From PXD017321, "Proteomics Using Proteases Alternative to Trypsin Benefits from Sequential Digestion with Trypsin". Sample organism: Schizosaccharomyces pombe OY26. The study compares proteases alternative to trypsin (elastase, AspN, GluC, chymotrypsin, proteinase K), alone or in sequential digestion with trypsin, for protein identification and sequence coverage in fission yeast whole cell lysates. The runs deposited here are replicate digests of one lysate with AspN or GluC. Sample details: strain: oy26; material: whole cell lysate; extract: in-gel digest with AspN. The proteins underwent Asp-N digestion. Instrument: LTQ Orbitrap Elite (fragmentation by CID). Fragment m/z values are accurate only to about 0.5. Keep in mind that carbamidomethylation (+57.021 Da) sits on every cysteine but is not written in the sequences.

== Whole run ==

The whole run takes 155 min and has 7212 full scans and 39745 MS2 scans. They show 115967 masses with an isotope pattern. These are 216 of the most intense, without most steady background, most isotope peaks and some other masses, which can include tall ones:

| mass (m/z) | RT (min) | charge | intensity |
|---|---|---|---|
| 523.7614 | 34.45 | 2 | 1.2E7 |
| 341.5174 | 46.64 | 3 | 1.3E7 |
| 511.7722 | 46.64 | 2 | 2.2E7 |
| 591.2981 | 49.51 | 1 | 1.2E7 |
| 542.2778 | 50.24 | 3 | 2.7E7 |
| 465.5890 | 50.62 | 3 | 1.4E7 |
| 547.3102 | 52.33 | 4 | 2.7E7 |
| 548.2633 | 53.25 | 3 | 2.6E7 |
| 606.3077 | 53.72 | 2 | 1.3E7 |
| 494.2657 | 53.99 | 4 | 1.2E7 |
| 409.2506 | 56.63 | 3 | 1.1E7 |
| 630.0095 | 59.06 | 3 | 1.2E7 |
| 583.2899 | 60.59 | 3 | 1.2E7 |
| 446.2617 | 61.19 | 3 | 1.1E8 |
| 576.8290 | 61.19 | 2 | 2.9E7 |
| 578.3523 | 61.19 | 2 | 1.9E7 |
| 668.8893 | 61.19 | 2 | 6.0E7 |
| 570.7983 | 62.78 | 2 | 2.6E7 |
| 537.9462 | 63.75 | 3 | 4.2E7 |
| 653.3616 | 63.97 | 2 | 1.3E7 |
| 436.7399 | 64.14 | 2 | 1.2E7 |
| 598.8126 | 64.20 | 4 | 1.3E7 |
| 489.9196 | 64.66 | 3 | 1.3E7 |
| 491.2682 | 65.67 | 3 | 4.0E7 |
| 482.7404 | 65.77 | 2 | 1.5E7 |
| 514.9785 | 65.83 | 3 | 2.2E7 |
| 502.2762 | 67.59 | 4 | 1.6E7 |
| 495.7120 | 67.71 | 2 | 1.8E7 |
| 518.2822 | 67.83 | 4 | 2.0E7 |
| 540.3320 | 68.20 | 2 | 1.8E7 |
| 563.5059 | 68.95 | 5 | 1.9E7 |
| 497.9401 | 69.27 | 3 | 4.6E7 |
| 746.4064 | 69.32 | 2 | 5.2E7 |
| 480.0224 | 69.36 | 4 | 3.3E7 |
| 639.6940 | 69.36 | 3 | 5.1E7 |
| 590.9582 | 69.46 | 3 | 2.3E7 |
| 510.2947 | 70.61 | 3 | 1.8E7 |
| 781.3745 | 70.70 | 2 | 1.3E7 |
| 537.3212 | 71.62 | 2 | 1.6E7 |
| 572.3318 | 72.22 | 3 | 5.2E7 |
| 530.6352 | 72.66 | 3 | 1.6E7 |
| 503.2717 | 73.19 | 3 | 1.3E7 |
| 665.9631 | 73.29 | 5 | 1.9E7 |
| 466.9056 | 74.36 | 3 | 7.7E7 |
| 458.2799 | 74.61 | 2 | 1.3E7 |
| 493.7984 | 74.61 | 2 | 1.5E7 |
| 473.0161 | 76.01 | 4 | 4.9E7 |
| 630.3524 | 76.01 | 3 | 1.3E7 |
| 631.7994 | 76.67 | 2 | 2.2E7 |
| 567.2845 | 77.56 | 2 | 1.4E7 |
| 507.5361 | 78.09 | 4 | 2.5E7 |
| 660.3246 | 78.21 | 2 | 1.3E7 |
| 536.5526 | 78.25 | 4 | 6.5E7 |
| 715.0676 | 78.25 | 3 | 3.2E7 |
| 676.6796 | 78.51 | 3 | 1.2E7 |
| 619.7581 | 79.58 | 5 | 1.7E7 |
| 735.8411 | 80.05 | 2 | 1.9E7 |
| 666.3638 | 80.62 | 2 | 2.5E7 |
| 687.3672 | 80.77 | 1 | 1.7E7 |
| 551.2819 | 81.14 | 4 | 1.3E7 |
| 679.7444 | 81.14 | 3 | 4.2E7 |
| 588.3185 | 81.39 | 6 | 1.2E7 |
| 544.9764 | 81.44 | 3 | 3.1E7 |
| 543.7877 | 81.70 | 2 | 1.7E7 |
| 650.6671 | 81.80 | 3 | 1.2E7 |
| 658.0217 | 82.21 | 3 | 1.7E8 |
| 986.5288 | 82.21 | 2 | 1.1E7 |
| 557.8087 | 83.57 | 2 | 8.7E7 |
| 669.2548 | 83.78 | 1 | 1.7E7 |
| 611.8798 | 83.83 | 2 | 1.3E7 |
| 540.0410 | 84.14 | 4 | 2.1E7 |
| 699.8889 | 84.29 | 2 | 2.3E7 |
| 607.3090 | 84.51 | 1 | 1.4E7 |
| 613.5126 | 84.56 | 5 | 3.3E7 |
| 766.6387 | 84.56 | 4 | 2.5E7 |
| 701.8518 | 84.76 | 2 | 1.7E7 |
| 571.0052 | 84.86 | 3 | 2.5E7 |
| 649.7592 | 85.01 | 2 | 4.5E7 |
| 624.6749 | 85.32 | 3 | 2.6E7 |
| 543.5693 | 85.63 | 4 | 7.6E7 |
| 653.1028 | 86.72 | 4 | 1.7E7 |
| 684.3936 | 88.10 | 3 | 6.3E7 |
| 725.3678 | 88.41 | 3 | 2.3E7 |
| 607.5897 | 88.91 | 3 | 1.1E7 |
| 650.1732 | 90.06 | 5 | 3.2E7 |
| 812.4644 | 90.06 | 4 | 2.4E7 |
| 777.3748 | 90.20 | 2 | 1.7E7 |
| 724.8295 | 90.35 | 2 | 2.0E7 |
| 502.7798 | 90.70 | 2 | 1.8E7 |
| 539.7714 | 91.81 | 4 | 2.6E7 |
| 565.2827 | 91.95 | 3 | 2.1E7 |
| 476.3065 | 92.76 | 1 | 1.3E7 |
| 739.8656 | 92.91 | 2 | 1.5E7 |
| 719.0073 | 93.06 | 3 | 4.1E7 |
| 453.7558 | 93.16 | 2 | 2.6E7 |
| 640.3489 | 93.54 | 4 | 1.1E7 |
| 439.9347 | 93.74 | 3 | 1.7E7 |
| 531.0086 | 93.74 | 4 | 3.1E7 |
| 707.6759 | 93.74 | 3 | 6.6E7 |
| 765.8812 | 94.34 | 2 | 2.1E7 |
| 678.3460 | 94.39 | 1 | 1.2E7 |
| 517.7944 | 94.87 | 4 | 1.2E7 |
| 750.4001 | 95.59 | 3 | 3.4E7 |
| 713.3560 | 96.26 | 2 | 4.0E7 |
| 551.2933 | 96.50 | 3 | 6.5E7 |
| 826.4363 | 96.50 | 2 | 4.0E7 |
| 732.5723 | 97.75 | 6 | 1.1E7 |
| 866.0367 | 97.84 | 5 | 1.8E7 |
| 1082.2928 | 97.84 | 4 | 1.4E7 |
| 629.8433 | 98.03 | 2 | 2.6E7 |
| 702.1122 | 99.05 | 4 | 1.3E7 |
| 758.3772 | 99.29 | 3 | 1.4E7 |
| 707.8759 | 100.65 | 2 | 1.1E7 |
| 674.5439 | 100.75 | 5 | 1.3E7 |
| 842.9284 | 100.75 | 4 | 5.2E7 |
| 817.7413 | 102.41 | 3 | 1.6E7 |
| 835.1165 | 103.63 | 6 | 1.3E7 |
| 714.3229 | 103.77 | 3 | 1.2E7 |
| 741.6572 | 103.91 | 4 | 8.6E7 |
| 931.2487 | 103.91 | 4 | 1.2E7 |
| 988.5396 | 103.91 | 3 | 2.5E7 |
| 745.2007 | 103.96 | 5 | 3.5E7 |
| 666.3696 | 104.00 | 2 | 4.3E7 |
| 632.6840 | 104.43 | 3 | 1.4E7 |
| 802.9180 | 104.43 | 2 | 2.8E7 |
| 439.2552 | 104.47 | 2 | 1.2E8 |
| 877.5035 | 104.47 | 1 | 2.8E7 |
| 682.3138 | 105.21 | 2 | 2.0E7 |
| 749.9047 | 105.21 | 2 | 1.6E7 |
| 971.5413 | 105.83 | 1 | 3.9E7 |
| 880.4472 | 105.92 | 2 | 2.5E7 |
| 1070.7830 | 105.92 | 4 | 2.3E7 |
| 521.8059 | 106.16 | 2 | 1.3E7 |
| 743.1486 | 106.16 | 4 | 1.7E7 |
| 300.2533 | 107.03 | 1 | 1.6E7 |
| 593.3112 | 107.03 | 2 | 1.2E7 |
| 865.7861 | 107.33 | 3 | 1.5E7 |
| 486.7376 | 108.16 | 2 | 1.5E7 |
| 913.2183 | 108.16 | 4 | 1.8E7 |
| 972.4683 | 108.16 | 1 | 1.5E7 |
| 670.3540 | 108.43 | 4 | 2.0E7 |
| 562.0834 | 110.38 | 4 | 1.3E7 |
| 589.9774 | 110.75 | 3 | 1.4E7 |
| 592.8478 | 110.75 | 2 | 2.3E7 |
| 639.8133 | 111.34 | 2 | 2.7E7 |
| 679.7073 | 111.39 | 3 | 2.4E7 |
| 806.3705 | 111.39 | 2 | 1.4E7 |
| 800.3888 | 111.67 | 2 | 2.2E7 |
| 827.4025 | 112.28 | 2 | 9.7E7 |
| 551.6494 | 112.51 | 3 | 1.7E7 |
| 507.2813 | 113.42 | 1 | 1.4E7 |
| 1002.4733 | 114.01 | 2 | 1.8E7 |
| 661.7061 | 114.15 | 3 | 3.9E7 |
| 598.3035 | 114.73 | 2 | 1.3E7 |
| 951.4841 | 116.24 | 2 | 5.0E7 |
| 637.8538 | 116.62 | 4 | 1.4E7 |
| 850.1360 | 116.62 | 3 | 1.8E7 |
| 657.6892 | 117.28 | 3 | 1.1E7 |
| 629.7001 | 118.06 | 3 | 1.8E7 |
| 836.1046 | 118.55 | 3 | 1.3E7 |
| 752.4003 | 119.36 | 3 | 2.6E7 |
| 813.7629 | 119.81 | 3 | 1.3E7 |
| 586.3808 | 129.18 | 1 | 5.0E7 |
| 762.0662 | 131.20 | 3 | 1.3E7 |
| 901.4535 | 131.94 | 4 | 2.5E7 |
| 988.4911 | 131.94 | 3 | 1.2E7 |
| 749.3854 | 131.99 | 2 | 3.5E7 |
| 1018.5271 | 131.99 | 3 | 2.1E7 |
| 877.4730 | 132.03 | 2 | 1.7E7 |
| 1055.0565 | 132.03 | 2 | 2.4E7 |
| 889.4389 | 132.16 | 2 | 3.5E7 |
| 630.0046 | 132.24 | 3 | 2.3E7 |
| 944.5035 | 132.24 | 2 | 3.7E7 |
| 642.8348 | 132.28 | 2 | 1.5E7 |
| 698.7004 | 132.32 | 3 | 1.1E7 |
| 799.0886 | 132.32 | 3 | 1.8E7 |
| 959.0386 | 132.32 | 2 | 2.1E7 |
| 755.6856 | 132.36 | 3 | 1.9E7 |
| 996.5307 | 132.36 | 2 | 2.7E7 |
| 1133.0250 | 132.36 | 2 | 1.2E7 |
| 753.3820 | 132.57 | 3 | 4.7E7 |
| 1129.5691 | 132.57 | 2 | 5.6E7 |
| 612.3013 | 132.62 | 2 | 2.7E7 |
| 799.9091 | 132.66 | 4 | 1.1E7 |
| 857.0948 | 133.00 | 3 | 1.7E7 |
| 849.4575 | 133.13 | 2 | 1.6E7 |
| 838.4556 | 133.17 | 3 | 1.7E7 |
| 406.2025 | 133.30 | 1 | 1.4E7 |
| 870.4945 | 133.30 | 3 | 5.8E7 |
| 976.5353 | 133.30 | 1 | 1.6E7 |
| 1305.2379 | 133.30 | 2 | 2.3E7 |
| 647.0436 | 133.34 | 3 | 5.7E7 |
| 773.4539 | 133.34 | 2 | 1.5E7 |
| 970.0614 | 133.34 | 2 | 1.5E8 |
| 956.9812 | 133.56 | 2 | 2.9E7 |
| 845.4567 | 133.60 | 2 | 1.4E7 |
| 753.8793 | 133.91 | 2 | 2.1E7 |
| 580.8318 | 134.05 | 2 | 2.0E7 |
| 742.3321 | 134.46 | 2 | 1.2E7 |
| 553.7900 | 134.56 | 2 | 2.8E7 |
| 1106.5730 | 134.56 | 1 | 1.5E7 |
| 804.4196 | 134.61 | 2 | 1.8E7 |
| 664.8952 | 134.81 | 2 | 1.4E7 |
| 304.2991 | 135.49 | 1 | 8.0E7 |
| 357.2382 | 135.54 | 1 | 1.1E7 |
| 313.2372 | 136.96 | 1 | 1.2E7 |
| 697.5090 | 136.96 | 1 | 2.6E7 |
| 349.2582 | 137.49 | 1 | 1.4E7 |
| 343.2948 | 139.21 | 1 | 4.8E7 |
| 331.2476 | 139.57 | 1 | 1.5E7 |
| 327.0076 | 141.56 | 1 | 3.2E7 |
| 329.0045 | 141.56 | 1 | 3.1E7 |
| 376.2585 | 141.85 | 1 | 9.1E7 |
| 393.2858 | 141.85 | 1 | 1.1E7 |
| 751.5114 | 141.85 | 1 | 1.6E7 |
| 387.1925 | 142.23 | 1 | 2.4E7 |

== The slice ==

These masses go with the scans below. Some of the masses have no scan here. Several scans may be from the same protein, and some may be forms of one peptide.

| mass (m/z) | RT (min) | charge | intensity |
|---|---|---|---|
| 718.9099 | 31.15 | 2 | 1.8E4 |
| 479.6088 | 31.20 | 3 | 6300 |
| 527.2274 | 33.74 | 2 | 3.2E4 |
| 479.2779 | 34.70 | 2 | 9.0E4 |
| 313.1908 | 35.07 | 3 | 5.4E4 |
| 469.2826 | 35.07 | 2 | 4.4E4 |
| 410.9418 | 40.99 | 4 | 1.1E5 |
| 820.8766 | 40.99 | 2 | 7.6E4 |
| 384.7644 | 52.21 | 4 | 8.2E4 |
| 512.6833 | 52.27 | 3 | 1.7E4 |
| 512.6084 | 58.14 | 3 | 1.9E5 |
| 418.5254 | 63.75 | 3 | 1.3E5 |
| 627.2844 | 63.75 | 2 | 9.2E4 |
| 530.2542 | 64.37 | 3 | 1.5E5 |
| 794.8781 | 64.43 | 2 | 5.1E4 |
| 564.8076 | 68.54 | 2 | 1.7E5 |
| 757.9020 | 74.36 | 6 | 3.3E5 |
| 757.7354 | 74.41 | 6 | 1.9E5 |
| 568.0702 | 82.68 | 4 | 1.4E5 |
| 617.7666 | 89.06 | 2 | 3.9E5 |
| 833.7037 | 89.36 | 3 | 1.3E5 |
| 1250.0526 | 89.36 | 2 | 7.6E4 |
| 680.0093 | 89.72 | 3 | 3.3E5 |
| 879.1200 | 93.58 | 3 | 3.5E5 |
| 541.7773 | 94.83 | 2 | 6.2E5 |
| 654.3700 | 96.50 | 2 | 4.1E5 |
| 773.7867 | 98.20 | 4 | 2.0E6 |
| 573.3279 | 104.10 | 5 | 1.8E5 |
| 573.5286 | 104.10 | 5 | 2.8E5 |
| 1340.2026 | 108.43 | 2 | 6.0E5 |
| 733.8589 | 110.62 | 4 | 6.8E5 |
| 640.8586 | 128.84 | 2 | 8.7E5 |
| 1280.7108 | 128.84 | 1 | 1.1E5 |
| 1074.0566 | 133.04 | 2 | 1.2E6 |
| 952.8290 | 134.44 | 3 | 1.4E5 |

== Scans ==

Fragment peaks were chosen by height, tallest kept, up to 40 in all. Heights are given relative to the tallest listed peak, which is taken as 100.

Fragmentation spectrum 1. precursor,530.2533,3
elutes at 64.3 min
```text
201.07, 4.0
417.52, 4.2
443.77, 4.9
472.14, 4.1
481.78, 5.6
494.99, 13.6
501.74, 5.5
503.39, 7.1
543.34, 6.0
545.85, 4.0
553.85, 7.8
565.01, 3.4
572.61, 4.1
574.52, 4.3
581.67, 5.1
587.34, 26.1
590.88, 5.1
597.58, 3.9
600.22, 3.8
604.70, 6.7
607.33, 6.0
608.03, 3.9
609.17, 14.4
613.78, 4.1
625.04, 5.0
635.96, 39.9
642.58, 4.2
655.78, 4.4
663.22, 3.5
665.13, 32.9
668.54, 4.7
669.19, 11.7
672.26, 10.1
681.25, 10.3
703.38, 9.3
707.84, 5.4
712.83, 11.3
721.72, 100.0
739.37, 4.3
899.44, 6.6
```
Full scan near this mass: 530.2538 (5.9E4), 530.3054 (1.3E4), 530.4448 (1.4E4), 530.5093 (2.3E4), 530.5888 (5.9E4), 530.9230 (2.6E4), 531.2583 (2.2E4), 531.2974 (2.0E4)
Putative peptide: DIYHSSPVKGEDLE - 0.85 / GEDIGAEMVLRHFD - 0.05
The fragments do not clearly separate these candidates.
Source protein: rRNA biogenesis protein rrp5 (rrp5, O74835)
Interpreted peaks under the best match:
201.07,a2
607.33,b11²⁺
665.13,b12²⁺
681.25,y12²⁺
703.38,b6
712.83,b13-NH3²⁺ or b13-H2O²⁺
721.72,b13²⁺
899.44,b8

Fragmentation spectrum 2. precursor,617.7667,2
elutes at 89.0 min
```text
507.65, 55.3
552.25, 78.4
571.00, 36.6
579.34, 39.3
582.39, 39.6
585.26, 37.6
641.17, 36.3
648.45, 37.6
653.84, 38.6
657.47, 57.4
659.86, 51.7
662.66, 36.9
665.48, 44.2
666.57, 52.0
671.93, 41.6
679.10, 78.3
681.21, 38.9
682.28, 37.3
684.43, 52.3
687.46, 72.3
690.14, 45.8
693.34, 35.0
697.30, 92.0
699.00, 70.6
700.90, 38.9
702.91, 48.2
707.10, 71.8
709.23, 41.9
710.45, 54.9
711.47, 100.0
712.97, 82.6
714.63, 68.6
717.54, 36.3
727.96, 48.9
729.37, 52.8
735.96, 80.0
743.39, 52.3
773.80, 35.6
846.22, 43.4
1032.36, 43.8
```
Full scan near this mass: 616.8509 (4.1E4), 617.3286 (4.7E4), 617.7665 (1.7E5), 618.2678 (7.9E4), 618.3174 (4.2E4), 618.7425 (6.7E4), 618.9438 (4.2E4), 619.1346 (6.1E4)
Putative peptide: DETCNPESVAL - 0.90
Source protein: Histidinol dehydrogenase (his2, Q9P777)
Interpreted peaks:
729.37,y7
846.22,b7
1032.36,b9

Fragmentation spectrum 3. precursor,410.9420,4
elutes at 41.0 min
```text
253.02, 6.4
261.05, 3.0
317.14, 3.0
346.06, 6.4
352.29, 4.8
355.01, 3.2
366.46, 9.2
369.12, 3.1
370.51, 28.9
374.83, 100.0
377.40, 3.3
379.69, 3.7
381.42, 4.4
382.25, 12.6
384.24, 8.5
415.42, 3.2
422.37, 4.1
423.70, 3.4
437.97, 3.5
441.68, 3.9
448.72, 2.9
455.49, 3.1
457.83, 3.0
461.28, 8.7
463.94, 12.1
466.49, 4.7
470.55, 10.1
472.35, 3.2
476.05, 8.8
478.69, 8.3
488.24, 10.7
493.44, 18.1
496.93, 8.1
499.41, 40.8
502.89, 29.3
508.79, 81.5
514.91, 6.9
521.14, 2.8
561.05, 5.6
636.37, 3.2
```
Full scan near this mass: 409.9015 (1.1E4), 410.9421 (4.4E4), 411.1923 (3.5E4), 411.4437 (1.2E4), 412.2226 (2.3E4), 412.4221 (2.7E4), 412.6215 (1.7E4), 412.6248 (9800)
Putative peptide: DHMHEGKCIRCVV - 0.95
Source protein: Probable S-(hydroxymethyl)glutathione dehydrogenase 1 (SPBC1539.07c, P78870)
Interpreted peaks:
253.02,b2
370.51,b9³⁺
384.24,b3
463.94,y11³⁺
508.79,b12³⁺
521.14,b4

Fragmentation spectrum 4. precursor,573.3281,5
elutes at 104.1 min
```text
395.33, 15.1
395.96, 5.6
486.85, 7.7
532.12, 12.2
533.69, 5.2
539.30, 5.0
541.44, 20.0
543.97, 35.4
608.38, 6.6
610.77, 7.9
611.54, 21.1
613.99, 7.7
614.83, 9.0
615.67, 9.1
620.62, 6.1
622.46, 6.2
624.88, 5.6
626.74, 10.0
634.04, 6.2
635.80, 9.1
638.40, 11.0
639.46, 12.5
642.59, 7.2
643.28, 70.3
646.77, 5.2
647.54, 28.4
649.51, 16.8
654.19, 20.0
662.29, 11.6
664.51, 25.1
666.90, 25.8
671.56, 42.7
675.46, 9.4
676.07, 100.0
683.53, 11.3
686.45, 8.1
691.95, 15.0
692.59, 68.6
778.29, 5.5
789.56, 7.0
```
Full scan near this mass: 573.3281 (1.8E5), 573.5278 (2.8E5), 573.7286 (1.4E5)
Putative peptide: DSFNIDRARLLRNFLIEPLRKIY - 0.90
Source protein: Protein csx2 (csx2, Q9UUE2)
Interpreted peaks:
395.33,y6²⁺
611.54,b15³⁺
692.59,y5
789.56,y6

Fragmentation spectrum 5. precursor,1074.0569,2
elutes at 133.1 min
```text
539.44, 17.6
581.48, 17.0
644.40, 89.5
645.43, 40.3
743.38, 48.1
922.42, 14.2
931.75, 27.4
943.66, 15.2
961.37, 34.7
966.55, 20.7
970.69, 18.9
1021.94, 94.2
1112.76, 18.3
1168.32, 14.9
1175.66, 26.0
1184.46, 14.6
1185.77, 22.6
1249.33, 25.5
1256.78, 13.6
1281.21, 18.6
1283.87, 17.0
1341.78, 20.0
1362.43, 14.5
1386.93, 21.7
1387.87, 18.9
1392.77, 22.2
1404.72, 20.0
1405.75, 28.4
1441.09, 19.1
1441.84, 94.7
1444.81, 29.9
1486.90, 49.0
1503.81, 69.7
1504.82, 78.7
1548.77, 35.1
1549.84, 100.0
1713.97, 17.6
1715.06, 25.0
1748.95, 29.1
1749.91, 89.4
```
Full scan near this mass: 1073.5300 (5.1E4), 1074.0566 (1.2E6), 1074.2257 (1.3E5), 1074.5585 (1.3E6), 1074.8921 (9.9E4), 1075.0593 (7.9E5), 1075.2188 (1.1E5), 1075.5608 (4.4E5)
Putative peptide: DLAVSLPNCLTGYVPITNIS - 0.90
Source protein: rRNA biogenesis protein rrp5 (rrp5, O74835)
Interpreted peaks:
581.48,b6-H2O
644.40,y6
645.43,y6 isotope
743.38,y7
970.69,b9
1404.72,b13
1503.81,b14
1504.82,b14 isotope
1548.77,y14
1713.97,b16
1748.95,y16

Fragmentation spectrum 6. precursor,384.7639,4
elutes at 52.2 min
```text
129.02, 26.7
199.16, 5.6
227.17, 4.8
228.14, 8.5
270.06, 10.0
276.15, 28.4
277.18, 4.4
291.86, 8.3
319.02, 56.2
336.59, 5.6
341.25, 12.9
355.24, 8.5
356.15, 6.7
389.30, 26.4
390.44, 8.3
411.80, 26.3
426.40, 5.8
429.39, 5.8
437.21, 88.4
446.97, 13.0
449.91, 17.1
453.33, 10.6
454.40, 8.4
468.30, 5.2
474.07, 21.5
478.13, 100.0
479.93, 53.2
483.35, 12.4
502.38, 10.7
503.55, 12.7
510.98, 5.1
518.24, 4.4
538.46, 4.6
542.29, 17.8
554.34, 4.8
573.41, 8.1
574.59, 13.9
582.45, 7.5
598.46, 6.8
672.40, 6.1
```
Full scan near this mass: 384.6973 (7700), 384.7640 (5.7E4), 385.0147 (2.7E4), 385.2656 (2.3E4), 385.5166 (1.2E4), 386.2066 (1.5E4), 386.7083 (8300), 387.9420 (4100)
Putative peptide: VKILKPGKVALITR - 0.99
Source protein: Large ribosomal subunit protein eL27A (rpl2701, O14388)
Interpreted peaks:
228.14,b2
276.15,y2
291.86,b5²⁺
319.02,y9³⁺
341.25,b3
389.30,y3
390.44,y3 isotope
426.40,a4
429.39,y8²⁺
437.21,y12³⁺
478.13,y9²⁺
479.93,y13³⁺
502.38,y4
542.29,y10²⁺
573.41,y5
574.59,b11²⁺
582.45,b5
598.46,y11²⁺

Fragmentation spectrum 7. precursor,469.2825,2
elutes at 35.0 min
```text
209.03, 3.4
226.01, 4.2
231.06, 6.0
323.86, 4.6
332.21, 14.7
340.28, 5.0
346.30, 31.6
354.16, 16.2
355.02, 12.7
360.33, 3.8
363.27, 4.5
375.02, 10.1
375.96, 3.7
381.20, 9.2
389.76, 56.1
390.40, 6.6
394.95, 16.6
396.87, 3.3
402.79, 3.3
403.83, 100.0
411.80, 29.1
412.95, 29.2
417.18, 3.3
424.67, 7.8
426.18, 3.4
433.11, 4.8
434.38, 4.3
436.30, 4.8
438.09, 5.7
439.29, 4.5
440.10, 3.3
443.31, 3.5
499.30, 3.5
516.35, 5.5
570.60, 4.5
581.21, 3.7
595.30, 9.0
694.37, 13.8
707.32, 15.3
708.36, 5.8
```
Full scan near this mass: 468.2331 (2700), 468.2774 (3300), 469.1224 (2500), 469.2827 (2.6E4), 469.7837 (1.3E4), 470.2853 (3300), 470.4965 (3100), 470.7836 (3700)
Putative peptide: DKVRAHVL - 0.99
Source protein: rRNA biogenesis protein rrp5 (rrp5, O74835)
Interpreted peaks:
226.01,b2-H2O
231.06,y2
354.16,b6²⁺
403.83,b7²⁺
411.80,y7²⁺
499.30,b4
595.30,y5
694.37,y6
707.32,b6
708.36,b6 isotope

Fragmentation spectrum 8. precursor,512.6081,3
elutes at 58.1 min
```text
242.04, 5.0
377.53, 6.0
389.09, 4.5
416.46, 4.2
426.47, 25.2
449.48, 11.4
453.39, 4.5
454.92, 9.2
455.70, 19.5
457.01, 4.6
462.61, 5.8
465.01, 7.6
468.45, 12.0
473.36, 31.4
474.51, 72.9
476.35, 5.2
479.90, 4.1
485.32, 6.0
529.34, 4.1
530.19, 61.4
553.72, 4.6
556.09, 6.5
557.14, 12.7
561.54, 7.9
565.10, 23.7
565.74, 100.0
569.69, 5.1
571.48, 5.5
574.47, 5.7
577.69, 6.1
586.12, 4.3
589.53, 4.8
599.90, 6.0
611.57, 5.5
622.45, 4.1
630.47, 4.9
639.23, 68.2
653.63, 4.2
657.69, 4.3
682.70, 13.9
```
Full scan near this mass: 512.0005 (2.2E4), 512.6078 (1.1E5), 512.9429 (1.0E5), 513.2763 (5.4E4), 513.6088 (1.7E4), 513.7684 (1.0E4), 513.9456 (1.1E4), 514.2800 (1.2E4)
Putative peptide: no confident match

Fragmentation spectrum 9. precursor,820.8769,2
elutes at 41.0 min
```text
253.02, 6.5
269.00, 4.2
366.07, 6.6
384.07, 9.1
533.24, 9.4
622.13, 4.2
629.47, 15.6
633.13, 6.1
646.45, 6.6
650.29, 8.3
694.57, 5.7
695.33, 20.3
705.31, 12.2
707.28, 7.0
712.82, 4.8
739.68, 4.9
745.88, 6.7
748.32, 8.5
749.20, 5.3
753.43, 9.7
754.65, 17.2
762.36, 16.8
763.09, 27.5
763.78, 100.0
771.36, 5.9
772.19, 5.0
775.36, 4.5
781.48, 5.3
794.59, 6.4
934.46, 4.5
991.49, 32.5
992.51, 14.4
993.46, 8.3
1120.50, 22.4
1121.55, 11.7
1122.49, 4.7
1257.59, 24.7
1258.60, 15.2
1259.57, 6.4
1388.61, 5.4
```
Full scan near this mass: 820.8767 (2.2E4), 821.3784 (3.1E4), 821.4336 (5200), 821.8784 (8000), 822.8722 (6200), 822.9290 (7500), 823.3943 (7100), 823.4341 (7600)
Putative peptide: DHMHEGKCIRCVV - 0.99
Source protein: Probable S-(hydroxymethyl)glutathione dehydrogenase 1 (SPBC1539.07c, P78870)
Interpreted peaks:
253.02,b2
366.07,b3-H2O
384.07,b3
533.24,y4
622.13,a5
629.47,y10²⁺
633.13,b5-NH3
646.45,y5
650.29,b5
707.28,b6
712.82,b11²⁺
753.43,b12-H2O²⁺
762.36,b12²⁺
763.78,y12²⁺
934.46,y7
991.49,y8
992.51,y8 isotope
1120.50,y9
1121.55,y9 isotope
1257.59,y10
1258.60,y10 isotope
1388.61,y11

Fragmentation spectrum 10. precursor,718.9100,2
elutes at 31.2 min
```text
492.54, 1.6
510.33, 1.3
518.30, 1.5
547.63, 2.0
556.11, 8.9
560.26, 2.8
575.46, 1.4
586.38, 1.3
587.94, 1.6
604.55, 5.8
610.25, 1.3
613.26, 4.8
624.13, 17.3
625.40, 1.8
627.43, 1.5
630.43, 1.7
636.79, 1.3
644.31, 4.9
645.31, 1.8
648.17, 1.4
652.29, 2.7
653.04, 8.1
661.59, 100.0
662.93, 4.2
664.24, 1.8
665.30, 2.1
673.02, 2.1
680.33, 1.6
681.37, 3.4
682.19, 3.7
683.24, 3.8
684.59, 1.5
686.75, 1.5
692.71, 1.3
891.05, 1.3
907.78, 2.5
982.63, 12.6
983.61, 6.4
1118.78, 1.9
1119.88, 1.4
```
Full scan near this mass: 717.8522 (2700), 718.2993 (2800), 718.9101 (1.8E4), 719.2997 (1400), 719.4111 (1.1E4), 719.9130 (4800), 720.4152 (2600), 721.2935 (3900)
Putative peptide: DPNKPLKRFHKG - 0.99
Source protein: rRNA biogenesis protein rrp5 (rrp5, O74835)
Interpreted peaks:
556.11,y9²⁺
644.31,y5
645.31,y5 isotope
661.59,y11²⁺
665.30,b6
681.37,b11²⁺
982.63,y8
983.61,y8 isotope

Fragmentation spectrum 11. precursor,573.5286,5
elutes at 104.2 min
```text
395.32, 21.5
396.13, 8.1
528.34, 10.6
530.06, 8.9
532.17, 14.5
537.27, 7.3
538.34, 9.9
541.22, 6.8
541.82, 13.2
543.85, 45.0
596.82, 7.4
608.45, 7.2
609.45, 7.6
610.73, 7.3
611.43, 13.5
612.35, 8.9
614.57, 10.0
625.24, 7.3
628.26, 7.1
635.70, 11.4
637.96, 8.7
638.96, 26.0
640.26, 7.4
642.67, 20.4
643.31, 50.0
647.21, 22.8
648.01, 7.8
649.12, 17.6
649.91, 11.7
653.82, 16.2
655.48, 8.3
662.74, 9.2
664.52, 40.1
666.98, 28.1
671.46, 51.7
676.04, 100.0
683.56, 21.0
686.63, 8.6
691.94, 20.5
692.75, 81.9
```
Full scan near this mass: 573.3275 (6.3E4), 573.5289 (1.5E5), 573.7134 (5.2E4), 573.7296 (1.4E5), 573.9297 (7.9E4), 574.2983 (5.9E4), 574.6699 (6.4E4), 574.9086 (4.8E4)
Putative peptide: DSFNIDRARLLRNFLIEPLRKIY via the M+1 peak - 0.60
Source protein: Protein csx2 (csx2, Q9UUE2), if the peptide is right
Interpreted peaks:
692.75,y5

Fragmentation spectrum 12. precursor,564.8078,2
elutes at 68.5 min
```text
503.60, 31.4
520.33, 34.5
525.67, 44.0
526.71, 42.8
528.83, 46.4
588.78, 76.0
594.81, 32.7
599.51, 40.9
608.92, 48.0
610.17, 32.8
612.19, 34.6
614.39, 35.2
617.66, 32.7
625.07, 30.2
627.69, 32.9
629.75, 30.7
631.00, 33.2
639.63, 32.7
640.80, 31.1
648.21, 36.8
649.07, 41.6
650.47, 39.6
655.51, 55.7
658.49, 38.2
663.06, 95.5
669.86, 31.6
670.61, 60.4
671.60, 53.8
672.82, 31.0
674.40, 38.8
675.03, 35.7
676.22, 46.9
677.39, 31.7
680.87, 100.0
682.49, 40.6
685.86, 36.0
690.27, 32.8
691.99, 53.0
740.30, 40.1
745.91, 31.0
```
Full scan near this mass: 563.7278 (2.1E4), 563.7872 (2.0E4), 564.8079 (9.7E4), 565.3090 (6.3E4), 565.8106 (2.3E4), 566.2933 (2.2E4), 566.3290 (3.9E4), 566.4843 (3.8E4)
Putative peptide: none found

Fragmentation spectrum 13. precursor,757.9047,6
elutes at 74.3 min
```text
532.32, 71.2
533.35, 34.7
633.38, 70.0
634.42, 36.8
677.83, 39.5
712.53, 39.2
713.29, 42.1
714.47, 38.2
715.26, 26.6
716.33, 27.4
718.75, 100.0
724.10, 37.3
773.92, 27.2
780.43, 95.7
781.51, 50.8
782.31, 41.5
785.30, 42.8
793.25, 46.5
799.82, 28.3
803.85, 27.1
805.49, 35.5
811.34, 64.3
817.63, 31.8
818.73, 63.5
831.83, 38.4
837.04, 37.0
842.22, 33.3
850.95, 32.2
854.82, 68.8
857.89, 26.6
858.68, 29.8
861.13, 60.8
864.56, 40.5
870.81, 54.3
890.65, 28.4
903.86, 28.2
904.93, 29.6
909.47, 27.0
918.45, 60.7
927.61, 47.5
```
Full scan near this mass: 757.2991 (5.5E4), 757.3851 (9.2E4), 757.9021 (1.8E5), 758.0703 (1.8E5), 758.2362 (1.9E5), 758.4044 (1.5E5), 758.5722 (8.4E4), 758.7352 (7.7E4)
Putative peptide: DTFKEPTQRSAARKTVKKTFEEKYQSGKSAWFFTPLRF via the M+1 peak - 0.60
Source protein: Large ribosomal subunit protein eL27A (rpl2701, O14388), if the peptide is right
Interpreted peaks:
532.32,y4
633.38,y5
634.42,y5 isotope
780.43,y6
781.51,y6 isotope
927.61,y7

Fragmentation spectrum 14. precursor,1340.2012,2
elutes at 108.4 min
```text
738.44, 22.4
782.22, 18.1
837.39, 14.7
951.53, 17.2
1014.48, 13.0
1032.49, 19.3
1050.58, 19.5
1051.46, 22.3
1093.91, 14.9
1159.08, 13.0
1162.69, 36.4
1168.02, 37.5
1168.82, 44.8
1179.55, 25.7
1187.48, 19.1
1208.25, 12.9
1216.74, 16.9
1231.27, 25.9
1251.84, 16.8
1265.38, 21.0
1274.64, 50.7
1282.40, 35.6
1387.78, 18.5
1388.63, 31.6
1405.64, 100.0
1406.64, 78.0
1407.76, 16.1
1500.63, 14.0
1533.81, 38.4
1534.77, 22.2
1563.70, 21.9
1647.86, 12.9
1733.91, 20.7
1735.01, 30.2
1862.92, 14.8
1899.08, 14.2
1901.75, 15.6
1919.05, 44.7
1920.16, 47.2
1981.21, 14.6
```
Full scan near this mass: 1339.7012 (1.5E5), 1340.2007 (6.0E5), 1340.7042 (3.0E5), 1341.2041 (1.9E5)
Putative peptide: unidentified

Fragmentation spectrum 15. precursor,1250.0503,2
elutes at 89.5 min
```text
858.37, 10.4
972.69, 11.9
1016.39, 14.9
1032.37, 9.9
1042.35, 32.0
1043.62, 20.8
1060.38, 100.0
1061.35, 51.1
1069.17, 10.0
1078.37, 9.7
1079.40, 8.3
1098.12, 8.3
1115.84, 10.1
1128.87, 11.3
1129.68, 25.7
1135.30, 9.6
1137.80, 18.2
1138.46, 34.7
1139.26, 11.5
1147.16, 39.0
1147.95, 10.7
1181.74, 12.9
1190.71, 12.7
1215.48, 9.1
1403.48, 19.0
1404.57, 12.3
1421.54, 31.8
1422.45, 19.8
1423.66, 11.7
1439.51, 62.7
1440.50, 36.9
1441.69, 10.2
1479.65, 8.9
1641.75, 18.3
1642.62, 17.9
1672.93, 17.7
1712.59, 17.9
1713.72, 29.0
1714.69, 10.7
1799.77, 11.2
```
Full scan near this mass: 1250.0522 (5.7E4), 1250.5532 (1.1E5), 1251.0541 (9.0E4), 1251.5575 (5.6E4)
Putative peptide: DYASGTNHTLPTYGYASSYSGVST - 0.90
Source protein: Histidinol dehydrogenase (his2, Q9P777)
Interpreted peaks:
858.37,y9
1032.37,a10
1042.35,b10-H2O
1060.38,b10
1061.35,b10 isotope
1078.37,y11
1079.40,y11 isotope
1147.16,b22²⁺
1403.48,b13-H2O
1421.54,b13
1422.45,b13 isotope
1439.51,y14
1440.50,y14 isotope
1641.75,b15
1642.62,b15 isotope
1712.59,b16
1799.77,b17

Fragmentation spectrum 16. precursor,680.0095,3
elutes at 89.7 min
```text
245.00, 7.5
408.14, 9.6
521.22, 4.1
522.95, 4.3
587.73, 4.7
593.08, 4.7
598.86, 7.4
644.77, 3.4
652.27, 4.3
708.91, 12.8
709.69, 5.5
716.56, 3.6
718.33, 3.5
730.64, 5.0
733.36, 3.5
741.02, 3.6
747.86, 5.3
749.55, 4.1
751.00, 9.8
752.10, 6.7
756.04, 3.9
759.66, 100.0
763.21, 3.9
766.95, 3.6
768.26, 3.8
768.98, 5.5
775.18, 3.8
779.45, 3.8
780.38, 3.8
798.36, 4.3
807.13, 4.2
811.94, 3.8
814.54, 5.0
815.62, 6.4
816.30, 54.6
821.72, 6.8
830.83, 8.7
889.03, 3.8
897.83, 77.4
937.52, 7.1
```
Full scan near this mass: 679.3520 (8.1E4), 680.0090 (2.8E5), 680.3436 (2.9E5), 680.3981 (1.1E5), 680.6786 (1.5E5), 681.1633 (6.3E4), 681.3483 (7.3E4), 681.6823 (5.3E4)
Putative peptide: DEYITNEEPLKNINKAF - 0.99
Source protein: Probable S-(hydroxymethyl)glutathione dehydrogenase 1 (SPBC1539.07c, P78870)
Interpreted peaks:
245.00,b2
408.14,b3
521.22,b4
522.95,y9²⁺
708.91,y12²⁺
718.33,b6-H2O
759.66,y13²⁺
780.38,b13²⁺
816.30,y14²⁺
897.83,y15²⁺

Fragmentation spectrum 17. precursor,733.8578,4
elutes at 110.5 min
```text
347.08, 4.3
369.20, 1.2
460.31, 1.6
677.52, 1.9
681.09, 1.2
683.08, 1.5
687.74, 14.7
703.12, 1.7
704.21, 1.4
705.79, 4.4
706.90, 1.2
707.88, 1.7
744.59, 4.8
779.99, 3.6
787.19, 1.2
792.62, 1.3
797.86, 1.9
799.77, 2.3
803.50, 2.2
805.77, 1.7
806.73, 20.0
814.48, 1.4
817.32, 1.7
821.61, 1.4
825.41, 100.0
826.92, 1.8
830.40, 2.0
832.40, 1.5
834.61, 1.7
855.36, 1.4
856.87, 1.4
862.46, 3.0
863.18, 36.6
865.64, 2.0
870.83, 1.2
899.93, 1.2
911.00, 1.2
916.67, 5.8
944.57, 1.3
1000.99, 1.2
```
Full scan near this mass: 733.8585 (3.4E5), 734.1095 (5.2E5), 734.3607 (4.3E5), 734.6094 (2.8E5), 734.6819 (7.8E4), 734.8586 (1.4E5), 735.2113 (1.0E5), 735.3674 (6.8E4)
Putative peptide: DIDQTEPEDGPLFRATILNYERTTH via the M+1 peak - 0.30
Source protein: Protein csx2 (csx2, Q9UUE2), if the peptide is right
Interpreted peaks:
916.67,y15²⁺

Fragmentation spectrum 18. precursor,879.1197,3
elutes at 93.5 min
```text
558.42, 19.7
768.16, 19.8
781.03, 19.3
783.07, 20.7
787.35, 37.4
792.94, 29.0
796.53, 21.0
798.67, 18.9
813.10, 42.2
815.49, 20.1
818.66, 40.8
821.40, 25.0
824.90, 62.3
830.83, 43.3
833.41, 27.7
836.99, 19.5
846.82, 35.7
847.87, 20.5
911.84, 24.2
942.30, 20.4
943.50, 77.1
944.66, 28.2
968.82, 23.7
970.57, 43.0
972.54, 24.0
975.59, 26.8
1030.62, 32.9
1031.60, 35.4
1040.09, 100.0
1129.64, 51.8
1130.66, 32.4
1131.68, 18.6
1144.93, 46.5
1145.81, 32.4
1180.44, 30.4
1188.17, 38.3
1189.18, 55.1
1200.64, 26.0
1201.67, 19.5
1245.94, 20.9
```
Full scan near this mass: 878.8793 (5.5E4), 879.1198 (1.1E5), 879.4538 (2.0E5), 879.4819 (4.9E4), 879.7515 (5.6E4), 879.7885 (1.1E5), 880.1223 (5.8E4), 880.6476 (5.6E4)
Putative peptide: [Acetyl]-SFEGKTITCKAAVAWGAKEPLSIE - 0.90
Source protein: Probable S-(hydroxymethyl)glutathione dehydrogenase 1 (SPBC1539.07c, P78870)
Interpreted peaks:
558.42,y5
787.35,y22³⁺ or b7-H2O
815.49,y7
846.82,b15²⁺
943.50,y9
944.66,y9 isotope
972.54,y18²⁺
1129.64,y10
1130.66,y10 isotope
1144.93,b21²⁺
1180.44,y22²⁺
1188.17,b22²⁺
1200.64,y11
1201.67,y11 isotope

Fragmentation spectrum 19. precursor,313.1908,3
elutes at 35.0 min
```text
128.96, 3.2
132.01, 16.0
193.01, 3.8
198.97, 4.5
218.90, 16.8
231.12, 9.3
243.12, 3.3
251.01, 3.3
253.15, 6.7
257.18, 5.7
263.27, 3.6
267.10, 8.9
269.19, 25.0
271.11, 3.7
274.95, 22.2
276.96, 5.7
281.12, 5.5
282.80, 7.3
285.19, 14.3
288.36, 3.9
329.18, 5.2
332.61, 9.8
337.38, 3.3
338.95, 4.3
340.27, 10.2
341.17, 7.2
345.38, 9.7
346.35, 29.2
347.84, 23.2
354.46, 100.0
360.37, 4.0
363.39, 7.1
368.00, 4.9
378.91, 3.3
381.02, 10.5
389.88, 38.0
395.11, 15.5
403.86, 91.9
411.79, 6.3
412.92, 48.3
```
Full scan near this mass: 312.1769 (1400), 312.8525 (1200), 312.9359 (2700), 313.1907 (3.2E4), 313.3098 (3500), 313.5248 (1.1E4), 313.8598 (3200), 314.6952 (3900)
The same neutral mass as scan 7, in a different charge state and at about the same time. Recurring here: scan 7's b6²⁺, b7²⁺ and y2.
Putative peptide: DKVRAHVL - 0.99
Source protein: rRNA biogenesis protein rrp5 (rrp5, O74835)
Interpreted peaks:
132.01,y1
231.12,y2
274.95,y7³⁺
345.38,b6-H2O²⁺
347.84,y6²⁺
354.46,b6²⁺
403.86,b7²⁺

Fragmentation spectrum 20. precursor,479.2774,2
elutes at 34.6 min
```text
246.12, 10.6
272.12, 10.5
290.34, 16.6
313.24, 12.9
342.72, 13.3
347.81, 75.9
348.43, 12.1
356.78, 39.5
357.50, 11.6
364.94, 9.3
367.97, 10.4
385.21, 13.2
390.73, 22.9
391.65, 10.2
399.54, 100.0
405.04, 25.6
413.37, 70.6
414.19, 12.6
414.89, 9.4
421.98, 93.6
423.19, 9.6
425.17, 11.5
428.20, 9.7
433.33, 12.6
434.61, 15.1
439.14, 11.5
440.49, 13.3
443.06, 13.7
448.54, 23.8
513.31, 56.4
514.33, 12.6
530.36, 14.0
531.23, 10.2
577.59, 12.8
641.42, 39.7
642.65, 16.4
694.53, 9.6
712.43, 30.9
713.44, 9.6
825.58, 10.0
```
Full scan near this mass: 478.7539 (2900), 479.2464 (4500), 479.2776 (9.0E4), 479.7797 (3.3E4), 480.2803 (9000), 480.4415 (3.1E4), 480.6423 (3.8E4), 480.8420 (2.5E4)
Putative peptide: DRIQKAIN - 0.99
Source protein: Histidinol dehydrogenase (his2, Q9P777)
Interpreted peaks:
246.12,y2
272.12,b2
356.78,b6²⁺
385.21,b3
413.37,b7²⁺
421.98,y7²⁺
513.31,b4
514.33,b4 isotope
641.42,b5
694.53,b6-H2O
712.43,b6
713.44,b6 isotope
825.58,b7

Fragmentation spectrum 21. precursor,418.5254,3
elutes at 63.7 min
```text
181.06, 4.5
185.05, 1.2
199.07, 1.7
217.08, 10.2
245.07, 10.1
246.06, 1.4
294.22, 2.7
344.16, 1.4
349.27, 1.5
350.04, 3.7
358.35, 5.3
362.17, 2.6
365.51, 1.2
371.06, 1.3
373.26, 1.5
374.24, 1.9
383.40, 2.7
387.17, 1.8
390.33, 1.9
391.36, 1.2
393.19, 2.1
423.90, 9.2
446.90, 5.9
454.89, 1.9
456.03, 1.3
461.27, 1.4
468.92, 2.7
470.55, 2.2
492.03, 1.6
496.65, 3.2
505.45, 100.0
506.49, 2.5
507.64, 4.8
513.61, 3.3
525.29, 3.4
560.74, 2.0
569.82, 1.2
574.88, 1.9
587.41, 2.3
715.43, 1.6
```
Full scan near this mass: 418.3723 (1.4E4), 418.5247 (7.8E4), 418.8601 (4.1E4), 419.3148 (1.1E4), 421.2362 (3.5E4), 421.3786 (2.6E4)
Putative peptide: DEYMQGHFKV - 0.99
Source protein: Probable S-(hydroxymethyl)glutathione dehydrogenase 1 (SPBC1539.07c, P78870)
Interpreted peaks:
217.08,a2
245.07,b2
294.22,y5²⁺
358.35,y6²⁺
393.19,y3
423.90,y7²⁺
505.45,y8²⁺
587.41,y5

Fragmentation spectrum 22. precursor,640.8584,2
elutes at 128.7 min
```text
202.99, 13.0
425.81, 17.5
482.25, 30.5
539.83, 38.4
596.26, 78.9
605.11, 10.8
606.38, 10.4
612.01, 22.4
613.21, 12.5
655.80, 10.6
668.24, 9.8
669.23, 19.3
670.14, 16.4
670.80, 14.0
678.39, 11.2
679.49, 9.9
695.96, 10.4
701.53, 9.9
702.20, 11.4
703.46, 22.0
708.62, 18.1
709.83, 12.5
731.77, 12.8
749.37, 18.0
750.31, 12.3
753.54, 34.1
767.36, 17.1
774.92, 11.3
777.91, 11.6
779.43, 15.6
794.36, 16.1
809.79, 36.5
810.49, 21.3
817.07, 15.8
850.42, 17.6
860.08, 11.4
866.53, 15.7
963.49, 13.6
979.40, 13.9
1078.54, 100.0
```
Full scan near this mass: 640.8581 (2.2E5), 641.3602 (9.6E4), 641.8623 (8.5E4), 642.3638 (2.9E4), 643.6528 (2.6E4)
Putative peptide: DLPAGPSEVLVIA - 0.90
Source protein: Histidinol dehydrogenase (his2, Q9P777)
Interpreted peaks:
202.99,y2
749.37,b8-H2O
767.36,b8
866.53,b9 or y9-H2O
979.40,b10
1078.54,b11

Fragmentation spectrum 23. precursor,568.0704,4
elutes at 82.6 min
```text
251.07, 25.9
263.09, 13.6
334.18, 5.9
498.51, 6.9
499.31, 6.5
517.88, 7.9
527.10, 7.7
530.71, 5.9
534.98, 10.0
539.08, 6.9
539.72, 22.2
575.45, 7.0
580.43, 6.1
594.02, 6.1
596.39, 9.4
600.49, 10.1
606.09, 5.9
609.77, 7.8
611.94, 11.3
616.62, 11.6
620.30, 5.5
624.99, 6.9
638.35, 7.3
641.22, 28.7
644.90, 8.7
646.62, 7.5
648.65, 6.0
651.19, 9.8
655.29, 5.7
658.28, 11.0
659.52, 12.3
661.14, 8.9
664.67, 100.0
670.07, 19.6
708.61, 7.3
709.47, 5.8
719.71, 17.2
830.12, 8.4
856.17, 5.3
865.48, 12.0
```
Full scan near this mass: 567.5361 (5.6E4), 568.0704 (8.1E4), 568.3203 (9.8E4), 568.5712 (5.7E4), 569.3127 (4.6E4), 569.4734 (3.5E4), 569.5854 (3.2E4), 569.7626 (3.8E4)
Putative peptide: DYASKFEKVQLKSAVLKAPF - 0.90
Source protein: Histidinol dehydrogenase (his2, Q9P777)
Interpreted peaks:
251.07,a2
263.09,y2
334.18,y3
534.98,b9²⁺
575.45,y5
611.94,y16³⁺
651.19,y12²⁺
655.29,b11²⁺
664.67,y18³⁺
670.07,b18³⁺
719.71,b12²⁺

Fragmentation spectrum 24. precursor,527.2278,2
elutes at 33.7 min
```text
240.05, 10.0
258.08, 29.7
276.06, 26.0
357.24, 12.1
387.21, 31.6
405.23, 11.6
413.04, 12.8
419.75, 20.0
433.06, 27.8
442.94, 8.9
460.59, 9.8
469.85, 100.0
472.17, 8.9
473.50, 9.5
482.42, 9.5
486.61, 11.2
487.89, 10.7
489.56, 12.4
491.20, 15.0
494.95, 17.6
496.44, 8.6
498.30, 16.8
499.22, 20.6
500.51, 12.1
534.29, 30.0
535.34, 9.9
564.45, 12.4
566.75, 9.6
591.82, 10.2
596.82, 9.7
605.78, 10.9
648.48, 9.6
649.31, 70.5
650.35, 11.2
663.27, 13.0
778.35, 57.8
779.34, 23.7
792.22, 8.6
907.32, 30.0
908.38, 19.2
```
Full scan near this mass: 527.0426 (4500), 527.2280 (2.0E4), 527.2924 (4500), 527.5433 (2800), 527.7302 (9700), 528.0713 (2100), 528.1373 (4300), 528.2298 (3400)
Putative peptide: DRFDDEEK - 0.99
Source protein: rRNA biogenesis protein rrp5 (rrp5, O74835)
Interpreted peaks:
276.06,y2
387.21,y3-H2O
405.23,y3
469.85,y7²⁺
534.29,b4
535.34,b4 isotope
649.31,b5
650.35,b5 isotope
778.35,b6
779.34,b6 isotope
907.32,b7
908.38,b7 isotope

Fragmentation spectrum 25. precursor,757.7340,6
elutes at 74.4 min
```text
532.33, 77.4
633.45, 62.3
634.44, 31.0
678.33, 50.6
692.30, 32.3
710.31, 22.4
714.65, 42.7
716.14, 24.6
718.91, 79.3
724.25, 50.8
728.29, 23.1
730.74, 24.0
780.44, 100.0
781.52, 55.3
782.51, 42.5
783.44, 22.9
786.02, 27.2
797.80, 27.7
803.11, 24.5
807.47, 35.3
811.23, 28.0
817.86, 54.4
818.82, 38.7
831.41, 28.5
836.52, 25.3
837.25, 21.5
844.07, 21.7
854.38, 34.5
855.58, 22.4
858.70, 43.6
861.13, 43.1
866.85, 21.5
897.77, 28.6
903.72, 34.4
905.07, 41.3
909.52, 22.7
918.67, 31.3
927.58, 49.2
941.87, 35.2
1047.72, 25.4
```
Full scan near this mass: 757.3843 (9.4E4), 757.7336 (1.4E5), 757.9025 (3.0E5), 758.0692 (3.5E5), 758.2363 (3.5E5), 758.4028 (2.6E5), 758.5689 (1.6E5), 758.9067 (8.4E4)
Putative peptide: DTFKEPTQRSAARKTVKKTFEEKYQSGKSAWFFTPLRF - 0.90
Source protein: Large ribosomal subunit protein eL27A (rpl2701, O14388)
Interpreted peaks:
532.33,y4
633.45,y5
634.44,y5 isotope
780.44,y6
781.52,y6 isotope
836.52,y14²⁺
866.85,y21³⁺
927.58,y7

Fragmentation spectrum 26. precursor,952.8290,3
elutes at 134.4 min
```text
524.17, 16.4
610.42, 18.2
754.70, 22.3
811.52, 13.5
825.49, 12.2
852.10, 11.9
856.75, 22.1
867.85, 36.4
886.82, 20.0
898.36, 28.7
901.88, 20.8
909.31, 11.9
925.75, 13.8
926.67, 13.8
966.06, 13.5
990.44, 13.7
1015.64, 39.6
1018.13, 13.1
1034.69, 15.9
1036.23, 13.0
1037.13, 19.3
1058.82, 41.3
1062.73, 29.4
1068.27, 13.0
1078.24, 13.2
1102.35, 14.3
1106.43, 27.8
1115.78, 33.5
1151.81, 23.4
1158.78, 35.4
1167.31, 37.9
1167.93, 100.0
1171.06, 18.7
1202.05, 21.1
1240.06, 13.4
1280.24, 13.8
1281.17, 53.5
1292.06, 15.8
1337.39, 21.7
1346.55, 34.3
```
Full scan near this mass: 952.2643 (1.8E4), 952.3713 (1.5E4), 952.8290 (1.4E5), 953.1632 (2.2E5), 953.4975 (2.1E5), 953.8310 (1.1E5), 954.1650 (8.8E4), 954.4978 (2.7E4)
Putative peptide: DLLSQAEHGLDSQIILLTVSLSPEMF - 0.90
Source protein: Histidinol dehydrogenase (his2, Q9P777)
Interpreted peaks:
610.42,y5 or b6-H2O
754.70,b14²⁺
867.85,b16²⁺
909.31,y8
1058.82,b20-H2O²⁺
1158.78,b22-H2O²⁺
1167.93,b22²⁺
1281.17,b24²⁺
1337.39,b25-H2O²⁺
1346.55,b25²⁺

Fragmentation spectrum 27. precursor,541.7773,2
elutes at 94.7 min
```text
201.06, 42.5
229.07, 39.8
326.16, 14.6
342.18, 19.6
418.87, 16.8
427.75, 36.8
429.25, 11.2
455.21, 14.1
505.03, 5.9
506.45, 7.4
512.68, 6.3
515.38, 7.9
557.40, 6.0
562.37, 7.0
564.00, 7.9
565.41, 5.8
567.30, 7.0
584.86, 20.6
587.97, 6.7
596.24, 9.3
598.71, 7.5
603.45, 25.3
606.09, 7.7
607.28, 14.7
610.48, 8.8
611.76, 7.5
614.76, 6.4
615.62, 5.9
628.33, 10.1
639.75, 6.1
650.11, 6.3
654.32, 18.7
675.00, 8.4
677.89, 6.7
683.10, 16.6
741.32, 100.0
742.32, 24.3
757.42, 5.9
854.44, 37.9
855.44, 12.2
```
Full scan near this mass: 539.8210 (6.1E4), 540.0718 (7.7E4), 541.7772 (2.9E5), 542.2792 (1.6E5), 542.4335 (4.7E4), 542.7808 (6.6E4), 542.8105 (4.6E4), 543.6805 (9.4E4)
Putative peptide: DLLSQAEHGL - 0.99
Source protein: Histidinol dehydrogenase (his2, Q9P777)
Interpreted peaks:
201.06,a2
229.07,b2
326.16,y3
342.18,b3
418.87,y8-H2O²⁺
427.75,y8²⁺
429.25,b4
455.21,y4
557.40,b5
628.33,b6
654.32,y6
741.32,y7
742.32,y7 isotope
757.42,b7
854.44,y8
855.44,y8 isotope

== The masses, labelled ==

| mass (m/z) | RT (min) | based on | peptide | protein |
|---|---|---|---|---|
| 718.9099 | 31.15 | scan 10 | DPNKPLKRFHKG | rrp5 |
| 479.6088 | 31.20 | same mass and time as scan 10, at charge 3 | DPNKPLKRFHKG | rrp5 |
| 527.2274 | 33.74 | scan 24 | DRFDDEEK | rrp5 |
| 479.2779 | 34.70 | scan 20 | DRIQKAIN | his2 |
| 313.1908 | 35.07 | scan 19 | DKVRAHVL | rrp5 |
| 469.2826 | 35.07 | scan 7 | DKVRAHVL | rrp5 |
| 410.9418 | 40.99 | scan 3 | DHMHEGKCIRCVV | SPBC1539.07c |
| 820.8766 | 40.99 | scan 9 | DHMHEGKCIRCVV | SPBC1539.07c |
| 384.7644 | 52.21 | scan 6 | VKILKPGKVALITR | rpl2701 |
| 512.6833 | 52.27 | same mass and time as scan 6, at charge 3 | VKILKPGKVALITR | rpl2701 |
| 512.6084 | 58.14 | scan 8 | unknown | - |
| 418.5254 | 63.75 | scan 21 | DEYMQGHFKV | SPBC1539.07c |
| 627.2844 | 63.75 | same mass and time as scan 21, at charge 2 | DEYMQGHFKV | SPBC1539.07c |
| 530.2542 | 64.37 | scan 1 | DIYHSSPVKGEDLE | rrp5 |
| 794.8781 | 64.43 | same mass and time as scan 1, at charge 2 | DIYHSSPVKGEDLE | rrp5 |
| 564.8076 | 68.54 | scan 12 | unknown | - |
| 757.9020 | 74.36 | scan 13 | DTFKEPTQRSAARKTVKKTFEEKYQSGKSAWFFTPLRF via the M+1 peak (uncertain) | rpl2701, if the peptide is right |
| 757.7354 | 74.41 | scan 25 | DTFKEPTQRSAARKTVKKTFEEKYQSGKSAWFFTPLRF | rpl2701 |
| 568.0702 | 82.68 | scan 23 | DYASKFEKVQLKSAVLKAPF | his2 |
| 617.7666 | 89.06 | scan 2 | DETCNPESVAL | his2 |
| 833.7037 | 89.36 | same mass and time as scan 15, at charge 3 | DYASGTNHTLPTYGYASSYSGVST | his2 |
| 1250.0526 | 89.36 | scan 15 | DYASGTNHTLPTYGYASSYSGVST | his2 |
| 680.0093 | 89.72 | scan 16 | DEYITNEEPLKNINKAF | SPBC1539.07c |
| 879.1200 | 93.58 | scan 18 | [Acetyl]-SFEGKTITCKAAVAWGAKEPLSIE | SPBC1539.07c |
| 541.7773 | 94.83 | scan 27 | DLLSQAEHGL | his2 |
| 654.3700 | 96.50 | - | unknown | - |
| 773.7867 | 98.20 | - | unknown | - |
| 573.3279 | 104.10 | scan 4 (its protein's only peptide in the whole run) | DSFNIDRARLLRNFLIEPLRKIY | csx2 (rests on one peptide) |
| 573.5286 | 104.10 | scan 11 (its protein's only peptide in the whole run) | DSFNIDRARLLRNFLIEPLRKIY via the M+1 peak (uncertain) | csx2, if the peptide is right (rests on one peptide) |
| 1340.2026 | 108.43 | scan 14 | unknown | - |
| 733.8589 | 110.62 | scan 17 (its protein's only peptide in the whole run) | DIDQTEPEDGPLFRATILNYERTTH via the M+1 peak (only a guess) | csx2, if the peptide is right (rests on one peptide) |
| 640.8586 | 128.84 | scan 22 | DLPAGPSEVLVIA | his2 |
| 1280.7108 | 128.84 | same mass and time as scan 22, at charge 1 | DLPAGPSEVLVIA | his2 |
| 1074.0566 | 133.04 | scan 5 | DLAVSLPNCLTGYVPITNIS | rrp5 |
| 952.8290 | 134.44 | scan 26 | DLLSQAEHGLDSQIILLTVSLSPEMF | his2 |

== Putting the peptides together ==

- Scans 1, 5, 7, 10, 19 and 24: 5 peptides of rRNA biogenesis protein rrp5 (rrp5, O74835). These scans cover residues 123-142, 334-347, 907-918, 1286-1293 and 1410-1417 of its 1690 residues.
- Scans 2, 15, 20, 22, 23, 26 and 27: 7 peptides of Histidinol dehydrogenase (his2, Q9P777). These scans cover residues 56-75, 238-295 and 369-392 of its 439 residues.
- Scans 3, 9, 16, 18 and 21: 4 peptides of Probable S-(hydroxymethyl)glutathione dehydrogenase 1 (SPBC1539.07c, P78870). These scans cover residues 2-25 and 334-373 of its 378 residues.
- Scans 6 and 25: 2 peptides of Large ribosomal subunit protein eL27A (rpl2701, O14388). These scans cover residues 2-15 and 99-136 of its 136 residues. Scan 13 may belong here too.